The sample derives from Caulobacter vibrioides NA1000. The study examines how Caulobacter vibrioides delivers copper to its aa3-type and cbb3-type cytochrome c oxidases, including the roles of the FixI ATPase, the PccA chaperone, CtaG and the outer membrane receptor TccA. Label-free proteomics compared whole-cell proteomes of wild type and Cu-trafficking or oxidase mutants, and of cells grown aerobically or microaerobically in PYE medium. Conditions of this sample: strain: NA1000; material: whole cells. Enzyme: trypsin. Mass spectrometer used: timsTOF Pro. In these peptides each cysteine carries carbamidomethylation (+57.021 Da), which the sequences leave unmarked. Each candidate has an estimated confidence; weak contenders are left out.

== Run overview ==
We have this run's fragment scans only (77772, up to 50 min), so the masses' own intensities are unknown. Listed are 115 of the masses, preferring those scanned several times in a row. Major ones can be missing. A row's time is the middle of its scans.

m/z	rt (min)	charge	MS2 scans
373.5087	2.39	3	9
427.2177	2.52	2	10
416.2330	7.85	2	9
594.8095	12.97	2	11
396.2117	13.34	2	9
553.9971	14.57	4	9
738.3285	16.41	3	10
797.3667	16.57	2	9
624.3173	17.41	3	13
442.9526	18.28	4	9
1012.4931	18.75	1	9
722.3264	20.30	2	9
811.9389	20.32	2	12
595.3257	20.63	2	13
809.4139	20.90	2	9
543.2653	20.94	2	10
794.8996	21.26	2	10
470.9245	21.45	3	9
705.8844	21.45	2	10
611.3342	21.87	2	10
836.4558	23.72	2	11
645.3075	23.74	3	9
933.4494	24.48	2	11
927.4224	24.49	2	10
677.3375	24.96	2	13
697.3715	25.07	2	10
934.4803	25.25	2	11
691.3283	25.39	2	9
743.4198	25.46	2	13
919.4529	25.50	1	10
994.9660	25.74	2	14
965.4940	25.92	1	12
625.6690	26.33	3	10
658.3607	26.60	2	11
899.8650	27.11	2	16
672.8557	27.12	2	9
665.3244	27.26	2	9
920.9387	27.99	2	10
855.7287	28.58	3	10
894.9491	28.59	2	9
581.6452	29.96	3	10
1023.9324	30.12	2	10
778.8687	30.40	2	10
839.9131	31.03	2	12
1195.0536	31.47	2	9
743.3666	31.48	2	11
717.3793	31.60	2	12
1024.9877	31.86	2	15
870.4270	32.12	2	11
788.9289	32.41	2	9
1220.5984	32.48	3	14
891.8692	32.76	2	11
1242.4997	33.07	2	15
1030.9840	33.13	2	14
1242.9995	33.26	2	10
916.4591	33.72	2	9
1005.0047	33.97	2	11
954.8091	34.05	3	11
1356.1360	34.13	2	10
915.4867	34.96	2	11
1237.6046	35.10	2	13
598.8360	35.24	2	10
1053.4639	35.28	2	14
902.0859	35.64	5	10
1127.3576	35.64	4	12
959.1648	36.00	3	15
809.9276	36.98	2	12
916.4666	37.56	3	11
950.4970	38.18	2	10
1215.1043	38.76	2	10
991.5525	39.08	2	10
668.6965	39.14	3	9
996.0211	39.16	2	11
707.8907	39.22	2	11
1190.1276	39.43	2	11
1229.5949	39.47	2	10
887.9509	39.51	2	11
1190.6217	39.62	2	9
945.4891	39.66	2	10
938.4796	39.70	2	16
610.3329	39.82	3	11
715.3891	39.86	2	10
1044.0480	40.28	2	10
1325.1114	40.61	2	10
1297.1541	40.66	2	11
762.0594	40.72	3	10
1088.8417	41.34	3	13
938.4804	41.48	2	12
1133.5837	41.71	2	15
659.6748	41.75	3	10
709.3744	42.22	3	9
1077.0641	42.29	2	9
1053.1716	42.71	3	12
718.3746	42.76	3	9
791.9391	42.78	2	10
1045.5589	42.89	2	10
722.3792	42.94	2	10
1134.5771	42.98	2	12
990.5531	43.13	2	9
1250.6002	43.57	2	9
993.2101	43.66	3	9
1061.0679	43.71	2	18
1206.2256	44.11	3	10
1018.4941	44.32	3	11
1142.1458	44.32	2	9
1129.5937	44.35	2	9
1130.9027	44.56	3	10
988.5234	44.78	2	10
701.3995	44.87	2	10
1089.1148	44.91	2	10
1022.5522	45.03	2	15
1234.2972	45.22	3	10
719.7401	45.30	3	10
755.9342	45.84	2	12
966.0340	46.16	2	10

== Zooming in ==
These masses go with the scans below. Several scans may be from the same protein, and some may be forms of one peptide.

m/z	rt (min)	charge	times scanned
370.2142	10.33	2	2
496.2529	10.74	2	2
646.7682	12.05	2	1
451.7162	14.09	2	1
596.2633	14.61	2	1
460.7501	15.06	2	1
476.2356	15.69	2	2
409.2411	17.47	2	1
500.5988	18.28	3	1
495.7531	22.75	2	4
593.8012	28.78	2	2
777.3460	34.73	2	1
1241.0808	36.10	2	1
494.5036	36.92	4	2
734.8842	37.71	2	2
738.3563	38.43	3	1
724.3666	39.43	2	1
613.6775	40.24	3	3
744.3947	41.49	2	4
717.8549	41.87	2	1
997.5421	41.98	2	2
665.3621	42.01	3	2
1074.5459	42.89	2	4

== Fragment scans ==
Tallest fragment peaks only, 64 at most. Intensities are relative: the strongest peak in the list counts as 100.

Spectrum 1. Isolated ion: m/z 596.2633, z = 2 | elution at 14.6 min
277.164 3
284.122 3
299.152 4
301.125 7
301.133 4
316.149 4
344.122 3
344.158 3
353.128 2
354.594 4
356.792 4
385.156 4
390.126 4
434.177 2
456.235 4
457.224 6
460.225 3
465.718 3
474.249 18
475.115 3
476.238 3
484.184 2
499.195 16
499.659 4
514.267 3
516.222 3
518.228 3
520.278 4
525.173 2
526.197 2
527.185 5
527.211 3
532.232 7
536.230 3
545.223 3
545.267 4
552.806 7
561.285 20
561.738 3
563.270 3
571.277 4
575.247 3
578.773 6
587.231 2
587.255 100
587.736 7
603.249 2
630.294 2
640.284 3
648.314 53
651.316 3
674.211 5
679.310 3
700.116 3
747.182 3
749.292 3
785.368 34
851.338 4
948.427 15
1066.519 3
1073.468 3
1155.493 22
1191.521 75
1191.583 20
Identified fragments:
y4	474.249
y5	561.285
y6	648.314
y7	785.368
y8	948.427
y9(2+)	532.232
y4-H2O	456.235
y4-NH3	457.224
y6-H2O	630.294
y6-NH3(2+)	316.149
y8-H2O(2+)	465.718
b3-NH3	390.126
b4-H2O	526.197
b4-NH3	527.185
parent-H2O(2+)	587.255
parent	1191.521
Possible identities:
- QDYHSSPAMR | 99%

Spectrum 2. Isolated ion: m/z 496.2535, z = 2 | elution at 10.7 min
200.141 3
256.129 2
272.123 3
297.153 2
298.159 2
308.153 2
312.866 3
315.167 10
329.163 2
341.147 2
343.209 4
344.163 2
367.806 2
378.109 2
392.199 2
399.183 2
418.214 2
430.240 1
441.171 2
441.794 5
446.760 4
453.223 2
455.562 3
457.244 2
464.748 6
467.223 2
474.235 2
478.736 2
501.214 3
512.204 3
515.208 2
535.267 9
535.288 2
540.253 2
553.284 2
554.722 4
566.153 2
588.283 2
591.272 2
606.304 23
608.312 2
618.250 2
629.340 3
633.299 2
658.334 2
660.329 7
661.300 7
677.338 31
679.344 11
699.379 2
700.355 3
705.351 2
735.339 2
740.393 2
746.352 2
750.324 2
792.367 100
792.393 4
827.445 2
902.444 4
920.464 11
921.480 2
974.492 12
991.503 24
Identified fragments:
y4	535.267
y5	606.304
y6	677.338
y7	792.367
y8	920.464
b2	200.141
b3	315.167
b5	457.244
b3-H2O	297.153
parent	991.503
Possible identities:
- AKDAATQMR | 99%

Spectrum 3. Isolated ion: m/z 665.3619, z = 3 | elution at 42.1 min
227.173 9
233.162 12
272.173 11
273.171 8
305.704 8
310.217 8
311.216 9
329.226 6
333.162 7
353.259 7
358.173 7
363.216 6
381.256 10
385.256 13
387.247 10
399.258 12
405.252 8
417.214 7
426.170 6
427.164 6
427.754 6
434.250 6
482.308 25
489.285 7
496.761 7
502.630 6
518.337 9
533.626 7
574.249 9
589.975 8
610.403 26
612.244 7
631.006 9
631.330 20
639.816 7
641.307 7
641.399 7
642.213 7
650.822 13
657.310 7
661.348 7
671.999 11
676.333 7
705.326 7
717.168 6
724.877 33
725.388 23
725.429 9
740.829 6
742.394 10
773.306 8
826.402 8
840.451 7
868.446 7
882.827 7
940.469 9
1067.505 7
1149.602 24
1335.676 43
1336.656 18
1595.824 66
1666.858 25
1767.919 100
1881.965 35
Identified fragments:
y2	272.173
y3	385.256
y4	482.308
y5	610.403
y5(2+)	305.704
y6	725.429
y6(2+)	363.216
y7	840.451
y10(2+)	639.816
y11	1335.676
y12(2+)	724.877
y13	1595.824
y14	1666.858
y15	1767.919
y15(3+)	589.975
b2	227.173
b4	399.258
b3-H2O	310.217
b4-H2O	381.256
b6-H2O	641.399
Possible identities:
- IITAFLGQFYDDKPIPR | 99%

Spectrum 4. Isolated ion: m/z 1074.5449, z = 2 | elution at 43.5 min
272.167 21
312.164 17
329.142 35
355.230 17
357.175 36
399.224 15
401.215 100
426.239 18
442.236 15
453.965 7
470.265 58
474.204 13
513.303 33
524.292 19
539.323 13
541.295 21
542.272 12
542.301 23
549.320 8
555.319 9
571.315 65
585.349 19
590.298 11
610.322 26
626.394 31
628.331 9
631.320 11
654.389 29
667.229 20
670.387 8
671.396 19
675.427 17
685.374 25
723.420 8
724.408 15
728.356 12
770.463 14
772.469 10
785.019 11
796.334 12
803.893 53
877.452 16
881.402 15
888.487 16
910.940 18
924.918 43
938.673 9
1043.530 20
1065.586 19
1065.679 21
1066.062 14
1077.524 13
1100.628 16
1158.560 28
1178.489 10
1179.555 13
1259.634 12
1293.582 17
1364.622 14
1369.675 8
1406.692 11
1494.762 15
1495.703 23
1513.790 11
Identified fragments: nothing assigned
Possible identities: unidentified
Several fragments fit a peptide of similar m/z: LVADAAISFTDNCVVGIEPR, 2+, precursor 1074.04. Ions: b4 399.224, y3 401.215, b5 470.265, b6 541.295, y5 571.315, y6 670.387, b9 888.487, y9 1043.530, y10 1158.560

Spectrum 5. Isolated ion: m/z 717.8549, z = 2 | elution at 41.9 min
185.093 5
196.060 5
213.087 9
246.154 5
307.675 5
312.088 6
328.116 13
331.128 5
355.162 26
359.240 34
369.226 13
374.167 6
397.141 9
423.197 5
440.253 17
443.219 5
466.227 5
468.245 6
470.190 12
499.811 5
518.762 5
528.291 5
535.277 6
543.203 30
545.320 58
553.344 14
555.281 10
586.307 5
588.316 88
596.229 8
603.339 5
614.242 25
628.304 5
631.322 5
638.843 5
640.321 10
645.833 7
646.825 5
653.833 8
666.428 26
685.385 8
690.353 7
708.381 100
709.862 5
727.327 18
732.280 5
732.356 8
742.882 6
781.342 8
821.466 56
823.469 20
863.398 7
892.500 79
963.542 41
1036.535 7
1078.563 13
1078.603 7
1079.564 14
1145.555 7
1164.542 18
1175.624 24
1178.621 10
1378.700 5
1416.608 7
Identified fragments:
y2	246.154
y3	359.240
y4	545.320
y5	708.381
y6	821.466
y7	892.500
y8	963.542
y9	1078.563
y10	1175.624
y10(2+)	588.316
y11(2+)	645.833
b6	543.203
b7	614.242
b8	727.327
y4-NH3	528.291
b7-H2O	596.229
int DP-CO	185.093
int DP	213.087
int DPD	328.116
int PDAA	355.162
int PDAAL	468.245
y9 iso1	1079.564
Possible identities:
- GSDPDAALYWLAR | 99%

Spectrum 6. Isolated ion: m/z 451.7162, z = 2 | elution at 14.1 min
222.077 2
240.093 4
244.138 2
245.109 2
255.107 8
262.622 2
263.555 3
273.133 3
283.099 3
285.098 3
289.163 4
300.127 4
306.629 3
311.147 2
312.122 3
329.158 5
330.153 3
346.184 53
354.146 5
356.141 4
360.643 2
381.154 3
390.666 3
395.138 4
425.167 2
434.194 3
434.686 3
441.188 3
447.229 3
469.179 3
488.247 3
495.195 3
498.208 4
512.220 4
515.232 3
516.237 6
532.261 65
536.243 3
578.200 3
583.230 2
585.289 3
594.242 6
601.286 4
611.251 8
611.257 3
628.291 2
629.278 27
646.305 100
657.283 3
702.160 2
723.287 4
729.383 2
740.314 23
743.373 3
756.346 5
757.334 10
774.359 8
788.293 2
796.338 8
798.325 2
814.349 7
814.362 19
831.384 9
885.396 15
Identified fragments:
y2	289.163
y3	346.184
y4	532.261
y5	646.305
y6	774.359
y7	831.384
y3-NH3	329.158
y4-NH3	515.232
y5-NH3	629.278
y6-NH3	757.334
y7-NH3	814.362
b4-NH3	354.146
int GQN	300.127
Possible identities:
- AGQNWGNR | 99%

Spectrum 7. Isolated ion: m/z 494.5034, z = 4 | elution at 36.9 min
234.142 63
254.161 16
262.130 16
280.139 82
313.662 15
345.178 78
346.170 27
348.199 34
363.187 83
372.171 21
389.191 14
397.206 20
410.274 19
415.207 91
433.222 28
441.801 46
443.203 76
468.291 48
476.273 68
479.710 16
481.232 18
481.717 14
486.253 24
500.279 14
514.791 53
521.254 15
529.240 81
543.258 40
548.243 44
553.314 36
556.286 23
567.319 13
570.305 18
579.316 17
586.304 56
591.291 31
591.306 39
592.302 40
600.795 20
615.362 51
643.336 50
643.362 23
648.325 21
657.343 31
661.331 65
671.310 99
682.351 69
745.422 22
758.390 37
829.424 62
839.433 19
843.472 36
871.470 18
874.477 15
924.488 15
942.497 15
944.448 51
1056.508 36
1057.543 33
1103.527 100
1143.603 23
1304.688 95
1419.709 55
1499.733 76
Identified fragments:
y2	234.142
y3	363.187
y4	476.273
y5	591.306
y9(2+)	514.791
y10(2+)	579.316
y11	1304.688
y12	1419.709
b3	280.139
b4	443.203
b5	556.286
b6	671.310
b9	1103.527
b10(2+)	600.795
b11(2+)	657.343
b13	1499.733
y3-H2O	345.178
y7-NH3	758.390
y10-H2O(2+)	570.305
y14-H2O(2+)	839.433
b3-H2O	262.130
b9-H2O(2+)	543.258
b11-H2O(2+)	648.325
a4	415.207
int RP	254.161
int PIAD	397.206
int FER	433.222
int HYLD	529.240
int DFER	548.243
Possible identities:
- AAHYLDFERPIADLESK | 99%

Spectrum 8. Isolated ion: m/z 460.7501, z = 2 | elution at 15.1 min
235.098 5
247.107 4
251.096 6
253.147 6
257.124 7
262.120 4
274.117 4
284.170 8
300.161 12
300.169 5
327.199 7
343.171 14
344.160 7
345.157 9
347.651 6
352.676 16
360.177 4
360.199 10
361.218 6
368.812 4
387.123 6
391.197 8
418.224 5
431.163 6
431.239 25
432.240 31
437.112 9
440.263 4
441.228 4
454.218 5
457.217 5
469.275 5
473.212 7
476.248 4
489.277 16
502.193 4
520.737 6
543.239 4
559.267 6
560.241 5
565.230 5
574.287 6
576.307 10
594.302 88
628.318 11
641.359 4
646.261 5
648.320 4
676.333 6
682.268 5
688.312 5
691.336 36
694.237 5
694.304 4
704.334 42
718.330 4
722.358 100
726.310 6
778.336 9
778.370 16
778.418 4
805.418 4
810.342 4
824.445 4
Identified fragments:
y3	360.199
y4	431.239
y5	594.302
y6	722.358
b3	327.199
y3-NH3	343.171
int AQG	257.124
int VQY	391.197
Possible identities:
- VVQYAQGR | 98%

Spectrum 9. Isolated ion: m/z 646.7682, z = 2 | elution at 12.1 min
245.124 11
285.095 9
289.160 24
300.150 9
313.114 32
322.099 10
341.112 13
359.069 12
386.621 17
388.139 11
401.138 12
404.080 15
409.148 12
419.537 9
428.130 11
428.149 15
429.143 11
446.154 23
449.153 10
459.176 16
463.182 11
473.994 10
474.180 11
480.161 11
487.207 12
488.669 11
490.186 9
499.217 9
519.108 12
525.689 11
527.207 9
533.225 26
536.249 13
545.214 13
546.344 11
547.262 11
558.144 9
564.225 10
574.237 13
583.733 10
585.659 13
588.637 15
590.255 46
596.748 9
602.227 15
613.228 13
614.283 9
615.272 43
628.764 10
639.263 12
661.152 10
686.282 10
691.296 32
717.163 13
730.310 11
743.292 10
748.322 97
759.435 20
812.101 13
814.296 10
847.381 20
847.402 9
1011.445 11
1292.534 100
Identified fragments:
y2	289.160
y4	533.225
y5	590.255
y6	691.296
y7	748.322
y8	847.381
b4	446.154
b5	545.214
b6	602.227
y7-H2O	730.310
b3-H2O	313.114
b4-H2O	428.149
b5-H2O	527.207
b8-NH3	743.292
parent	1292.534
Possible identities:
- ESNDVGTGDENR | 99%

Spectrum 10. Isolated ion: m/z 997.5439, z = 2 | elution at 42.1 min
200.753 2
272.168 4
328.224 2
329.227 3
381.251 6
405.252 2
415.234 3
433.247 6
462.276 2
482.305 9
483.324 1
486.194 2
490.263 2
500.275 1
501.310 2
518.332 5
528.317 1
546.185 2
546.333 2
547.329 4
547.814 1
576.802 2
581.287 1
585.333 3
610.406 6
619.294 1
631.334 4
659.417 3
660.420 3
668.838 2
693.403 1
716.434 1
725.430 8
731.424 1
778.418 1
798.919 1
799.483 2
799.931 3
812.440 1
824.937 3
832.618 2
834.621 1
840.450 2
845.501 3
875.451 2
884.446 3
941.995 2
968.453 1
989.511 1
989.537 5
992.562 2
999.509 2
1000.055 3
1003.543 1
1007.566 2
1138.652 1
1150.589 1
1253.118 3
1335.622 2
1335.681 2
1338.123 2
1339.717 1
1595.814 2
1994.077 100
Same neutral mass as scan 3, at another charge and at about the same time. Shared peaks include that scan's y2, y4, y5, y6, y7, y11 and y13.
Identified fragments:
y2	272.168
y4	482.305
y5	610.406
y6	725.430
y7	840.450
y9	1150.589
y11	1335.681
y13	1595.814
y15(2+)	884.446
b3	328.224
b5	546.333
b6	659.417
b7	716.434
y14-H2O(2+)	824.937
y15-H2O(2+)	875.451
b4-H2O	381.251
b5-H2O	528.317
a5	518.332
parent	1994.077
int ITAF	433.247
Possible identities:
- IITAFLGQFYDDKPIPR | 99%

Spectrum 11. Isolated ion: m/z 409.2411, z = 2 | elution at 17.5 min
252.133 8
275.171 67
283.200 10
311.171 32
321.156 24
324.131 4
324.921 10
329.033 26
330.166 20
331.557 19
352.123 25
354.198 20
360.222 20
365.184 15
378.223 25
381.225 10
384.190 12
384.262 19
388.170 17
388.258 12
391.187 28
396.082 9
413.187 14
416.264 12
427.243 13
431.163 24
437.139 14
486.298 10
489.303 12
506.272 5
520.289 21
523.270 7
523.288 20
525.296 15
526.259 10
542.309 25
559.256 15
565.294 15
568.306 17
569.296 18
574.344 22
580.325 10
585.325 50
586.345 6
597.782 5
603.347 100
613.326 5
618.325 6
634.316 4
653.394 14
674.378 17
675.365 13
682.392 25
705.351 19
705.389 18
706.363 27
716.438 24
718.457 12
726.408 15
Identified fragments:
y2	275.171
y3	388.258
y4	489.303
y5	603.347
y6	716.438
b3-H2O	311.171
b5-H2O	525.296
Possible identities:
- TLNTLQK | 99%

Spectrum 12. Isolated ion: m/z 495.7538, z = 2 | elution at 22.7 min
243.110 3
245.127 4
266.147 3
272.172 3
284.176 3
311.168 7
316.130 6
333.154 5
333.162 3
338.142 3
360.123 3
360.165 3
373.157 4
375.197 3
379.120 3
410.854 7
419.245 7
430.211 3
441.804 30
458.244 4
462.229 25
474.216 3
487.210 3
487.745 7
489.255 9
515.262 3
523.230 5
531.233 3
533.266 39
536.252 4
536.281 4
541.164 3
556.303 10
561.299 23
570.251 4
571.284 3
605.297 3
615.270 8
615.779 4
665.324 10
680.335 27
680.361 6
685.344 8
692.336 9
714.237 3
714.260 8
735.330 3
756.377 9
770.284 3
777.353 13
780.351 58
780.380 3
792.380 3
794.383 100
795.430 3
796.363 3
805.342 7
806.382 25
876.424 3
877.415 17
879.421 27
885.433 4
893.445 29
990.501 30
Identified fragments:
y4	462.229
y5	561.299
y6	692.336
y7	806.382
y8	877.415
b4	430.211
parent	990.501
Possible identities:
- IANMVDATR | 90%
Further peaks fit a co-eluting peptide: PVNFASAER, 2+, precursor 495.75. Ions: b3 311.168, y3 375.197, y5 533.266, y6 680.335, y7 794.383, y8 893.445

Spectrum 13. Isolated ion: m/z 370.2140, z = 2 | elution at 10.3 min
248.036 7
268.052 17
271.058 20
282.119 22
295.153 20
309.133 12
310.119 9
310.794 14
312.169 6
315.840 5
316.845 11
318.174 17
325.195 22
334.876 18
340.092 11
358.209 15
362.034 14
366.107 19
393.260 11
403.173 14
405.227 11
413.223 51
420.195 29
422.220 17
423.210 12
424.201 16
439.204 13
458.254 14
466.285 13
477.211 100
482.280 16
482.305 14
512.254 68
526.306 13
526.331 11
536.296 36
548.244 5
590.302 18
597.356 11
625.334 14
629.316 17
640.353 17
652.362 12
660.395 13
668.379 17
Identified fragments:
y3	413.223
y4	526.306
y5	597.356
y6	668.379
y2-NH3	295.153
Possible identities:
- AAALTHR | 90%

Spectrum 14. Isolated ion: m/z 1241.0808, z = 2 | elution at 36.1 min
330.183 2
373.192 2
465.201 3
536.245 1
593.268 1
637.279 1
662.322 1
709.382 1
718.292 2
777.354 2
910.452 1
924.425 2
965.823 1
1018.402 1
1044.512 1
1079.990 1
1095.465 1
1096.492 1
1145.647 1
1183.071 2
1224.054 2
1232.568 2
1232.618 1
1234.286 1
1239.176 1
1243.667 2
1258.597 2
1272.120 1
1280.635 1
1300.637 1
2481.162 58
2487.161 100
Identified fragments:
y5	662.322
b4	536.245
b10	1095.465
parent-NH3(2+)	1232.568
Possible identities:
- WSVYTETGGNSPQQAVNVVCER | 60%
- other | 40%

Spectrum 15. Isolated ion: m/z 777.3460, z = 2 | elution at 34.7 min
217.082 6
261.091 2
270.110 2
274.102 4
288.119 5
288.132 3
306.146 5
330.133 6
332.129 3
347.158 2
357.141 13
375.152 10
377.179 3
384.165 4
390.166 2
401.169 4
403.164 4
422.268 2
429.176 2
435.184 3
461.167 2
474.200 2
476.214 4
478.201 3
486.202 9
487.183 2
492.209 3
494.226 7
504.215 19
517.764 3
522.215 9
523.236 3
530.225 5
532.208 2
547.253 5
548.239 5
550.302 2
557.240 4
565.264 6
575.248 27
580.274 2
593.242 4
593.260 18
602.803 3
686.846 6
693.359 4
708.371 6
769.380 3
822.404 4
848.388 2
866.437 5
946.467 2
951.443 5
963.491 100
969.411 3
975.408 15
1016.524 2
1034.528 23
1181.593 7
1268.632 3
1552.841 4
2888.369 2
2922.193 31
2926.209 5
Identified fragments:
y4	580.274
y5	693.359
y6	822.404
y7	951.443
b3	332.129
b4	461.167
b5	532.208
a5	504.215
Possible identities:
- AMEEAAEELEFER | 90%

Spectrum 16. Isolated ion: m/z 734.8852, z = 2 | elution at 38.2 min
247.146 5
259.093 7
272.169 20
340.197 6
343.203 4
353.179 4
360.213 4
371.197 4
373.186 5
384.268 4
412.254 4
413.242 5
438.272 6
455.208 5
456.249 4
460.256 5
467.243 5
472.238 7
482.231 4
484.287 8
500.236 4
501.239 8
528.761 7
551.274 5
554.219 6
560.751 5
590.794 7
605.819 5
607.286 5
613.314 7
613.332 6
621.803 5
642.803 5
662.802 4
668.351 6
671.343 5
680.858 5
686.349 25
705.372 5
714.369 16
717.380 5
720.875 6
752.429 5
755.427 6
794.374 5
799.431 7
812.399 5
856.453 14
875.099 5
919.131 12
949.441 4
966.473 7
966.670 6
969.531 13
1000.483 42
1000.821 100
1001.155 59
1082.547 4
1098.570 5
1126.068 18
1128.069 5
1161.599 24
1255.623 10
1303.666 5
Identified fragments:
y2	272.169
y6	686.349
y7	799.431
y8	856.453
y9	969.531
y10	1098.570
b4	371.197
b5	500.236
b6	613.314
b4-H2O	353.179
b5-H2O	482.231
a5	472.238
Possible identities:
- IGAEEIGLALDDPR | 90%

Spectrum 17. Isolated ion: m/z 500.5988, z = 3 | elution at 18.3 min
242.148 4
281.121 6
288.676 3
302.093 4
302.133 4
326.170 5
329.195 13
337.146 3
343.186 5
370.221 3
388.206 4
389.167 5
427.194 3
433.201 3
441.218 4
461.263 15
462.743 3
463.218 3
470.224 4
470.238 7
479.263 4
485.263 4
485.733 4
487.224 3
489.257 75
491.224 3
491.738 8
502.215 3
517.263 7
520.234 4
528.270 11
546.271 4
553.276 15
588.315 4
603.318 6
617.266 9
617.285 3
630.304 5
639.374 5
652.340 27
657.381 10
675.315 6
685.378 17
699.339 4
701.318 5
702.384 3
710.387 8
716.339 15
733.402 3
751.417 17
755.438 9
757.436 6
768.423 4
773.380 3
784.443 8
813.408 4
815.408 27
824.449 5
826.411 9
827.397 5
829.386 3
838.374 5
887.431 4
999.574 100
Identified fragments:
y4	470.238
y5	617.266
y6	716.339
y7	815.408
b4	489.257
b6	685.378
b7	784.443
y5-CH4SO	553.276
y6-CH4SO	652.340
b3-H2O	343.186
a4	461.263
a6	657.381
parent-CH4SO(3+)	479.263
Possible identities:
- FRGQPVVVM[Oxidation]GHEK | 90%

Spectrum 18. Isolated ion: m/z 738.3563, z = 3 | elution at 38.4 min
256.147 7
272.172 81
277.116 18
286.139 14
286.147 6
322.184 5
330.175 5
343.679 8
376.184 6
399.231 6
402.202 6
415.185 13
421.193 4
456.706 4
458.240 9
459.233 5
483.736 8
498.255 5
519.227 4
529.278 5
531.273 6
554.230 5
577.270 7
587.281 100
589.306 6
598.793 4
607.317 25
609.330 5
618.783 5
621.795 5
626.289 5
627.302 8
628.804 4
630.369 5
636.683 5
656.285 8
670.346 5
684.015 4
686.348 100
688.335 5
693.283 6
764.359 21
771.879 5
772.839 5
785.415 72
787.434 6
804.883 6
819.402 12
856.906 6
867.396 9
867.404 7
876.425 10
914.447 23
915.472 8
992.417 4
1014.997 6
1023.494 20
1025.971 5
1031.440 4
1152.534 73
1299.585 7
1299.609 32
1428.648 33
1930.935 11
Identified fragments:
y2	272.172
y4	458.240
y5	587.281
y6	686.348
y6(2+)	343.679
y7	785.415
y8	914.447
y9(2+)	531.273
b3	286.139
b4	399.231
b6	607.317
b8	819.402
b9	876.425
b10	1023.494
b11	1152.534
b12	1299.609
b13	1428.648
b14(2+)	764.359
b6-H2O	589.306
b15-H2O(2+)	804.883
int VEAD	415.185
Possible identities:
- GEVIAHPDGFEFEVVEADPR | 99%

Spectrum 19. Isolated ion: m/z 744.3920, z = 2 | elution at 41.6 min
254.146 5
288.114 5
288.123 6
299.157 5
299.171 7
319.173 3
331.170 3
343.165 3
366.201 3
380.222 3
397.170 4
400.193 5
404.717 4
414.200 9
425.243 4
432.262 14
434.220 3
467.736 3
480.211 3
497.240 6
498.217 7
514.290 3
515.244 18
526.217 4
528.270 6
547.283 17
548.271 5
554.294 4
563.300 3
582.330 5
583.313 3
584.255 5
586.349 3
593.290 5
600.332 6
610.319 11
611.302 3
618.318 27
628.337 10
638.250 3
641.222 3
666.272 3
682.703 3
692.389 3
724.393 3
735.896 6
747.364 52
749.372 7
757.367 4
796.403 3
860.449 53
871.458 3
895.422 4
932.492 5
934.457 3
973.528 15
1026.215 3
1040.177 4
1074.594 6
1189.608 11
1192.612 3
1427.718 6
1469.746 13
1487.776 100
Identified fragments:
y3	319.173
y4	432.262
y5	547.283
y6	618.318
y7	747.364
y8	860.449
y9	973.528
y10	1074.594
y11	1189.608
b3	299.171
b4	414.200
b5	515.244
b6	628.337
b4-NH3	397.170
b5-H2O	497.240
b5-NH3	498.217
b6-H2O	610.319
b6-NH3	611.302
b7-NH3	724.393
a6	600.332
parent	1487.776
Possible identities:
- ANIDTLIEADLSGR | 99%

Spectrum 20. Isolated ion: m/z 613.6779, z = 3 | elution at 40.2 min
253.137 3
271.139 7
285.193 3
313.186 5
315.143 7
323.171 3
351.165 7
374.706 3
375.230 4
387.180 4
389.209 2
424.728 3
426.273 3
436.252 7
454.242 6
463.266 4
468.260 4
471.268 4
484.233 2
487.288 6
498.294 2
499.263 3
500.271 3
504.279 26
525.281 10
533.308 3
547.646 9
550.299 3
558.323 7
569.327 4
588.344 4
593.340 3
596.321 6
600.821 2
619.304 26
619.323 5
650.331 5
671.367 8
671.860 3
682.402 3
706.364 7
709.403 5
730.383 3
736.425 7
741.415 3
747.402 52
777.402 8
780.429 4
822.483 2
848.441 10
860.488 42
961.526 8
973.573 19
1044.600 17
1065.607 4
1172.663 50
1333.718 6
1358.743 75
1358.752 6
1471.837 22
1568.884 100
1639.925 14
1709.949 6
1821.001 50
Identified fragments:
y3	375.230
y4	504.279
y5	619.304
y6	747.402
y7	860.488
y8	973.573
y8(2+)	487.288
y9	1044.600
y10(2+)	558.323
y11	1172.663
y12	1358.743
y13	1471.837
y13(2+)	736.425
y14	1568.884
y15	1639.925
b3	271.139
y6-NH3	730.383
y12-NH3(2+)	671.367
b4-NH3	351.165
b5-H2O	463.266
b6-NH3	650.331
b7-H2O	706.364
b8-H2O	777.402
b9-H2O	848.441
b10-H2O	961.526
int GAAL	313.186
int WGA	315.143
int PLWG	454.242
int APLW	468.260
int PLWGA	525.281
int PLWGAA	596.321
Possible identities:
- QAAPLWGAALIKDEVTR | 99%

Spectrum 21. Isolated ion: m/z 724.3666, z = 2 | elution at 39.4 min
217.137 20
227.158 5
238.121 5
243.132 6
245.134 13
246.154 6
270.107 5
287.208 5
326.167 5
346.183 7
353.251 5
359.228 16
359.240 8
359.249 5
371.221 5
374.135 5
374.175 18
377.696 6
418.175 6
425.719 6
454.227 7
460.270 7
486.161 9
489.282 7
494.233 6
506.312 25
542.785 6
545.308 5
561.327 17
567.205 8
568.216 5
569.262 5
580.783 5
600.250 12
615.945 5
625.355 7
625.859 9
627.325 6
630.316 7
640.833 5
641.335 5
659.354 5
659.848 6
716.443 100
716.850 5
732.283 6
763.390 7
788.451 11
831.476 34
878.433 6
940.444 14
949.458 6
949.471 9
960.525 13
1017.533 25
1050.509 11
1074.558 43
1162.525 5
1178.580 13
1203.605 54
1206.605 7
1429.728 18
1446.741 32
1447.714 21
Identified fragments:
y2	246.154
y3	359.240
y4	506.312
y6	716.443
y7	831.476
y8	960.525
y9	1017.533
y10	1074.558
y11	1203.605
b2	245.134
b3	374.175
b7	732.283
y4-NH3	489.282
a2	217.137
a3	346.183
int LE	243.132
Possible identities:
- MLEGGEDPLFIAR | 99%

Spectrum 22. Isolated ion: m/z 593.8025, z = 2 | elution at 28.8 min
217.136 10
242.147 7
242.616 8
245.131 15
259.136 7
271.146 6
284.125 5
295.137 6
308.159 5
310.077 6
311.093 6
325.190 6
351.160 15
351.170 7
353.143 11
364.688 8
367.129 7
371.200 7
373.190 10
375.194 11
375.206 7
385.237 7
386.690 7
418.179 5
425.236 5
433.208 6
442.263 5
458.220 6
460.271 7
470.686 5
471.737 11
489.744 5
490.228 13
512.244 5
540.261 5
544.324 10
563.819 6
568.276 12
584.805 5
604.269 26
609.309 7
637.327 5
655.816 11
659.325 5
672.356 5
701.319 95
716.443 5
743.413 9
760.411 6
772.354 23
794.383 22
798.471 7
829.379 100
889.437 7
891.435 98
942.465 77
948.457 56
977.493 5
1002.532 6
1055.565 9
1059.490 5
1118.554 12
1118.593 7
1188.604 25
Identified fragments:
y3	375.194
y4	490.228
y5	604.269
y6	701.319
y6(2+)	351.160
y7	772.354
y7(2+)	386.690
y8	829.379
y9	942.465
y9(2+)	471.737
y10	1055.565
b2	245.131
b8-H2O	794.383
a2	217.136
int LGA	242.147
Possible identities:
- MLLGAPNDAER | 90%

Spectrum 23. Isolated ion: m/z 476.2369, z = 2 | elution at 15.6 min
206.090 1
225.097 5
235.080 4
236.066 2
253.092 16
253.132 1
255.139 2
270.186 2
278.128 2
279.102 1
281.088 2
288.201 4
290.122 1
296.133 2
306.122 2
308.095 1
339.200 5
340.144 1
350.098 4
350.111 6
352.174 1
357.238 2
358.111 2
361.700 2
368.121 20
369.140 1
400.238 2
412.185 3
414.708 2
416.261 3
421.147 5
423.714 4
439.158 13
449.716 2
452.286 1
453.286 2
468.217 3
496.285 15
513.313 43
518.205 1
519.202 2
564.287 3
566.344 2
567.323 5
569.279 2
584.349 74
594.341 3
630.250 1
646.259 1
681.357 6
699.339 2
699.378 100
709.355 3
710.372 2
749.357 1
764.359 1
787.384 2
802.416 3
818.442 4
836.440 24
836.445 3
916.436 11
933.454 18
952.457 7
Identified fragments:
y2	288.201
y3	416.261
y4	513.313
y5	584.349
y6	699.378
y7	836.440
b2	253.092
b3	368.121
b4	439.158
y4-NH3	496.285
y5-NH3	567.323
y6-H2O	681.357
b2-H2O	235.080
b3-H2O	350.111
b4-H2O	421.147
b5-H2O	518.205
b6-H2O	646.259
a2	225.097
int PQL	339.200
int DAPQ	412.185
Possible identities:
- DHDAPQLR | 99%

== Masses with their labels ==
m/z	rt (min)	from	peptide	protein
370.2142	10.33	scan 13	AAALTHR	histidine kinase (A0A0H3CD01)
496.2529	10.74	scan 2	AKDAATQMR	accA
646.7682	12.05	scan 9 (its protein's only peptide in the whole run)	ESNDVGTGDENR	TonB-dependent receptor (A0A0H3C5U6) (rests on one peptide)
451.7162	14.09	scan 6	AGQNWGNR	uvrC
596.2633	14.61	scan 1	QDYHSSPAMR	Acetyl-coenzyme A synthetase (A0A0H3C820)
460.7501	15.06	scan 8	VVQYAQGR	uvrC
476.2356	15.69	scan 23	DHDAPQLR	uvrC
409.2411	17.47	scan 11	TLNTLQK	uvrC
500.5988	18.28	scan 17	FRGQPVVVM[Oxidation]GHEK	accA
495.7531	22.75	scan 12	IANMVDATR	uvrC
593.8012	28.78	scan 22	MLLGAPNDAER	Cytochrome c (A0A0H3CA31)
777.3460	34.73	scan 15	AMEEAAEELEFER	uvrC
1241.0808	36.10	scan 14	WSVYTETGGNSPQQAVNVVCER (uncertain)	Acetyl-coenzyme A synthetase (A0A0H3C820), if the peptide is right
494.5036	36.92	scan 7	AAHYLDFERPIADLESK	accA
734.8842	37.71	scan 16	IGAEEIGLALDDPR	Acetyl-coenzyme A synthetase (A0A0H3C820)
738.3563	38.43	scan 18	GEVIAHPDGFEFEVVEADPR	corC
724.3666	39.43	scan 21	MLEGGEDPLFIAR	Replication-associated recombination protein A (A0A0H3C719)
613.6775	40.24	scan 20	QAAPLWGAALIKDEVTR	uvrC
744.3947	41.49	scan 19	ANIDTLIEADLSGR	bioC
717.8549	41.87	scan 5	GSDPDAALYWLAR	Replication-associated recombination protein A (A0A0H3C719)
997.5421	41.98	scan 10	IITAFLGQFYDDKPIPR	uvrC
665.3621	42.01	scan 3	IITAFLGQFYDDKPIPR	uvrC
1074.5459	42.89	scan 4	unassigned	-

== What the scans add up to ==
- Scans 1 and 16: 2 peptides of Acetyl-coenzyme A synthetase (CCNA_02045, A0A0H3C820). These scans cover residues 301-310 and 342-355 of its 516 residues. Scan 14 may belong here too.
- Scans 2, 7 and 17: 3 peptides of Acetyl-coenzyme A carboxylase carboxyl transferase subunit alpha (accA, B8H2N7). These scans cover residues 2-18, 106-118 and 242-250 of its 320 residues.
- Scans 3, 6, 8, 10, 11, 12, 15, 20 and 23: 8 peptides of UvrABC system protein C (uvrC, Q9A4F3). These scans cover residues 16-32, 62-69, 75-83, 129-136, 161-167, 232-244, 293-300 and 324-340 of its 640 residues.
- Scans 5 and 21: 2 peptides of Replication-associated recombination protein A (CCNA_01342, A0A0H3C719). These scans cover residues 260-285 of its 433 residues.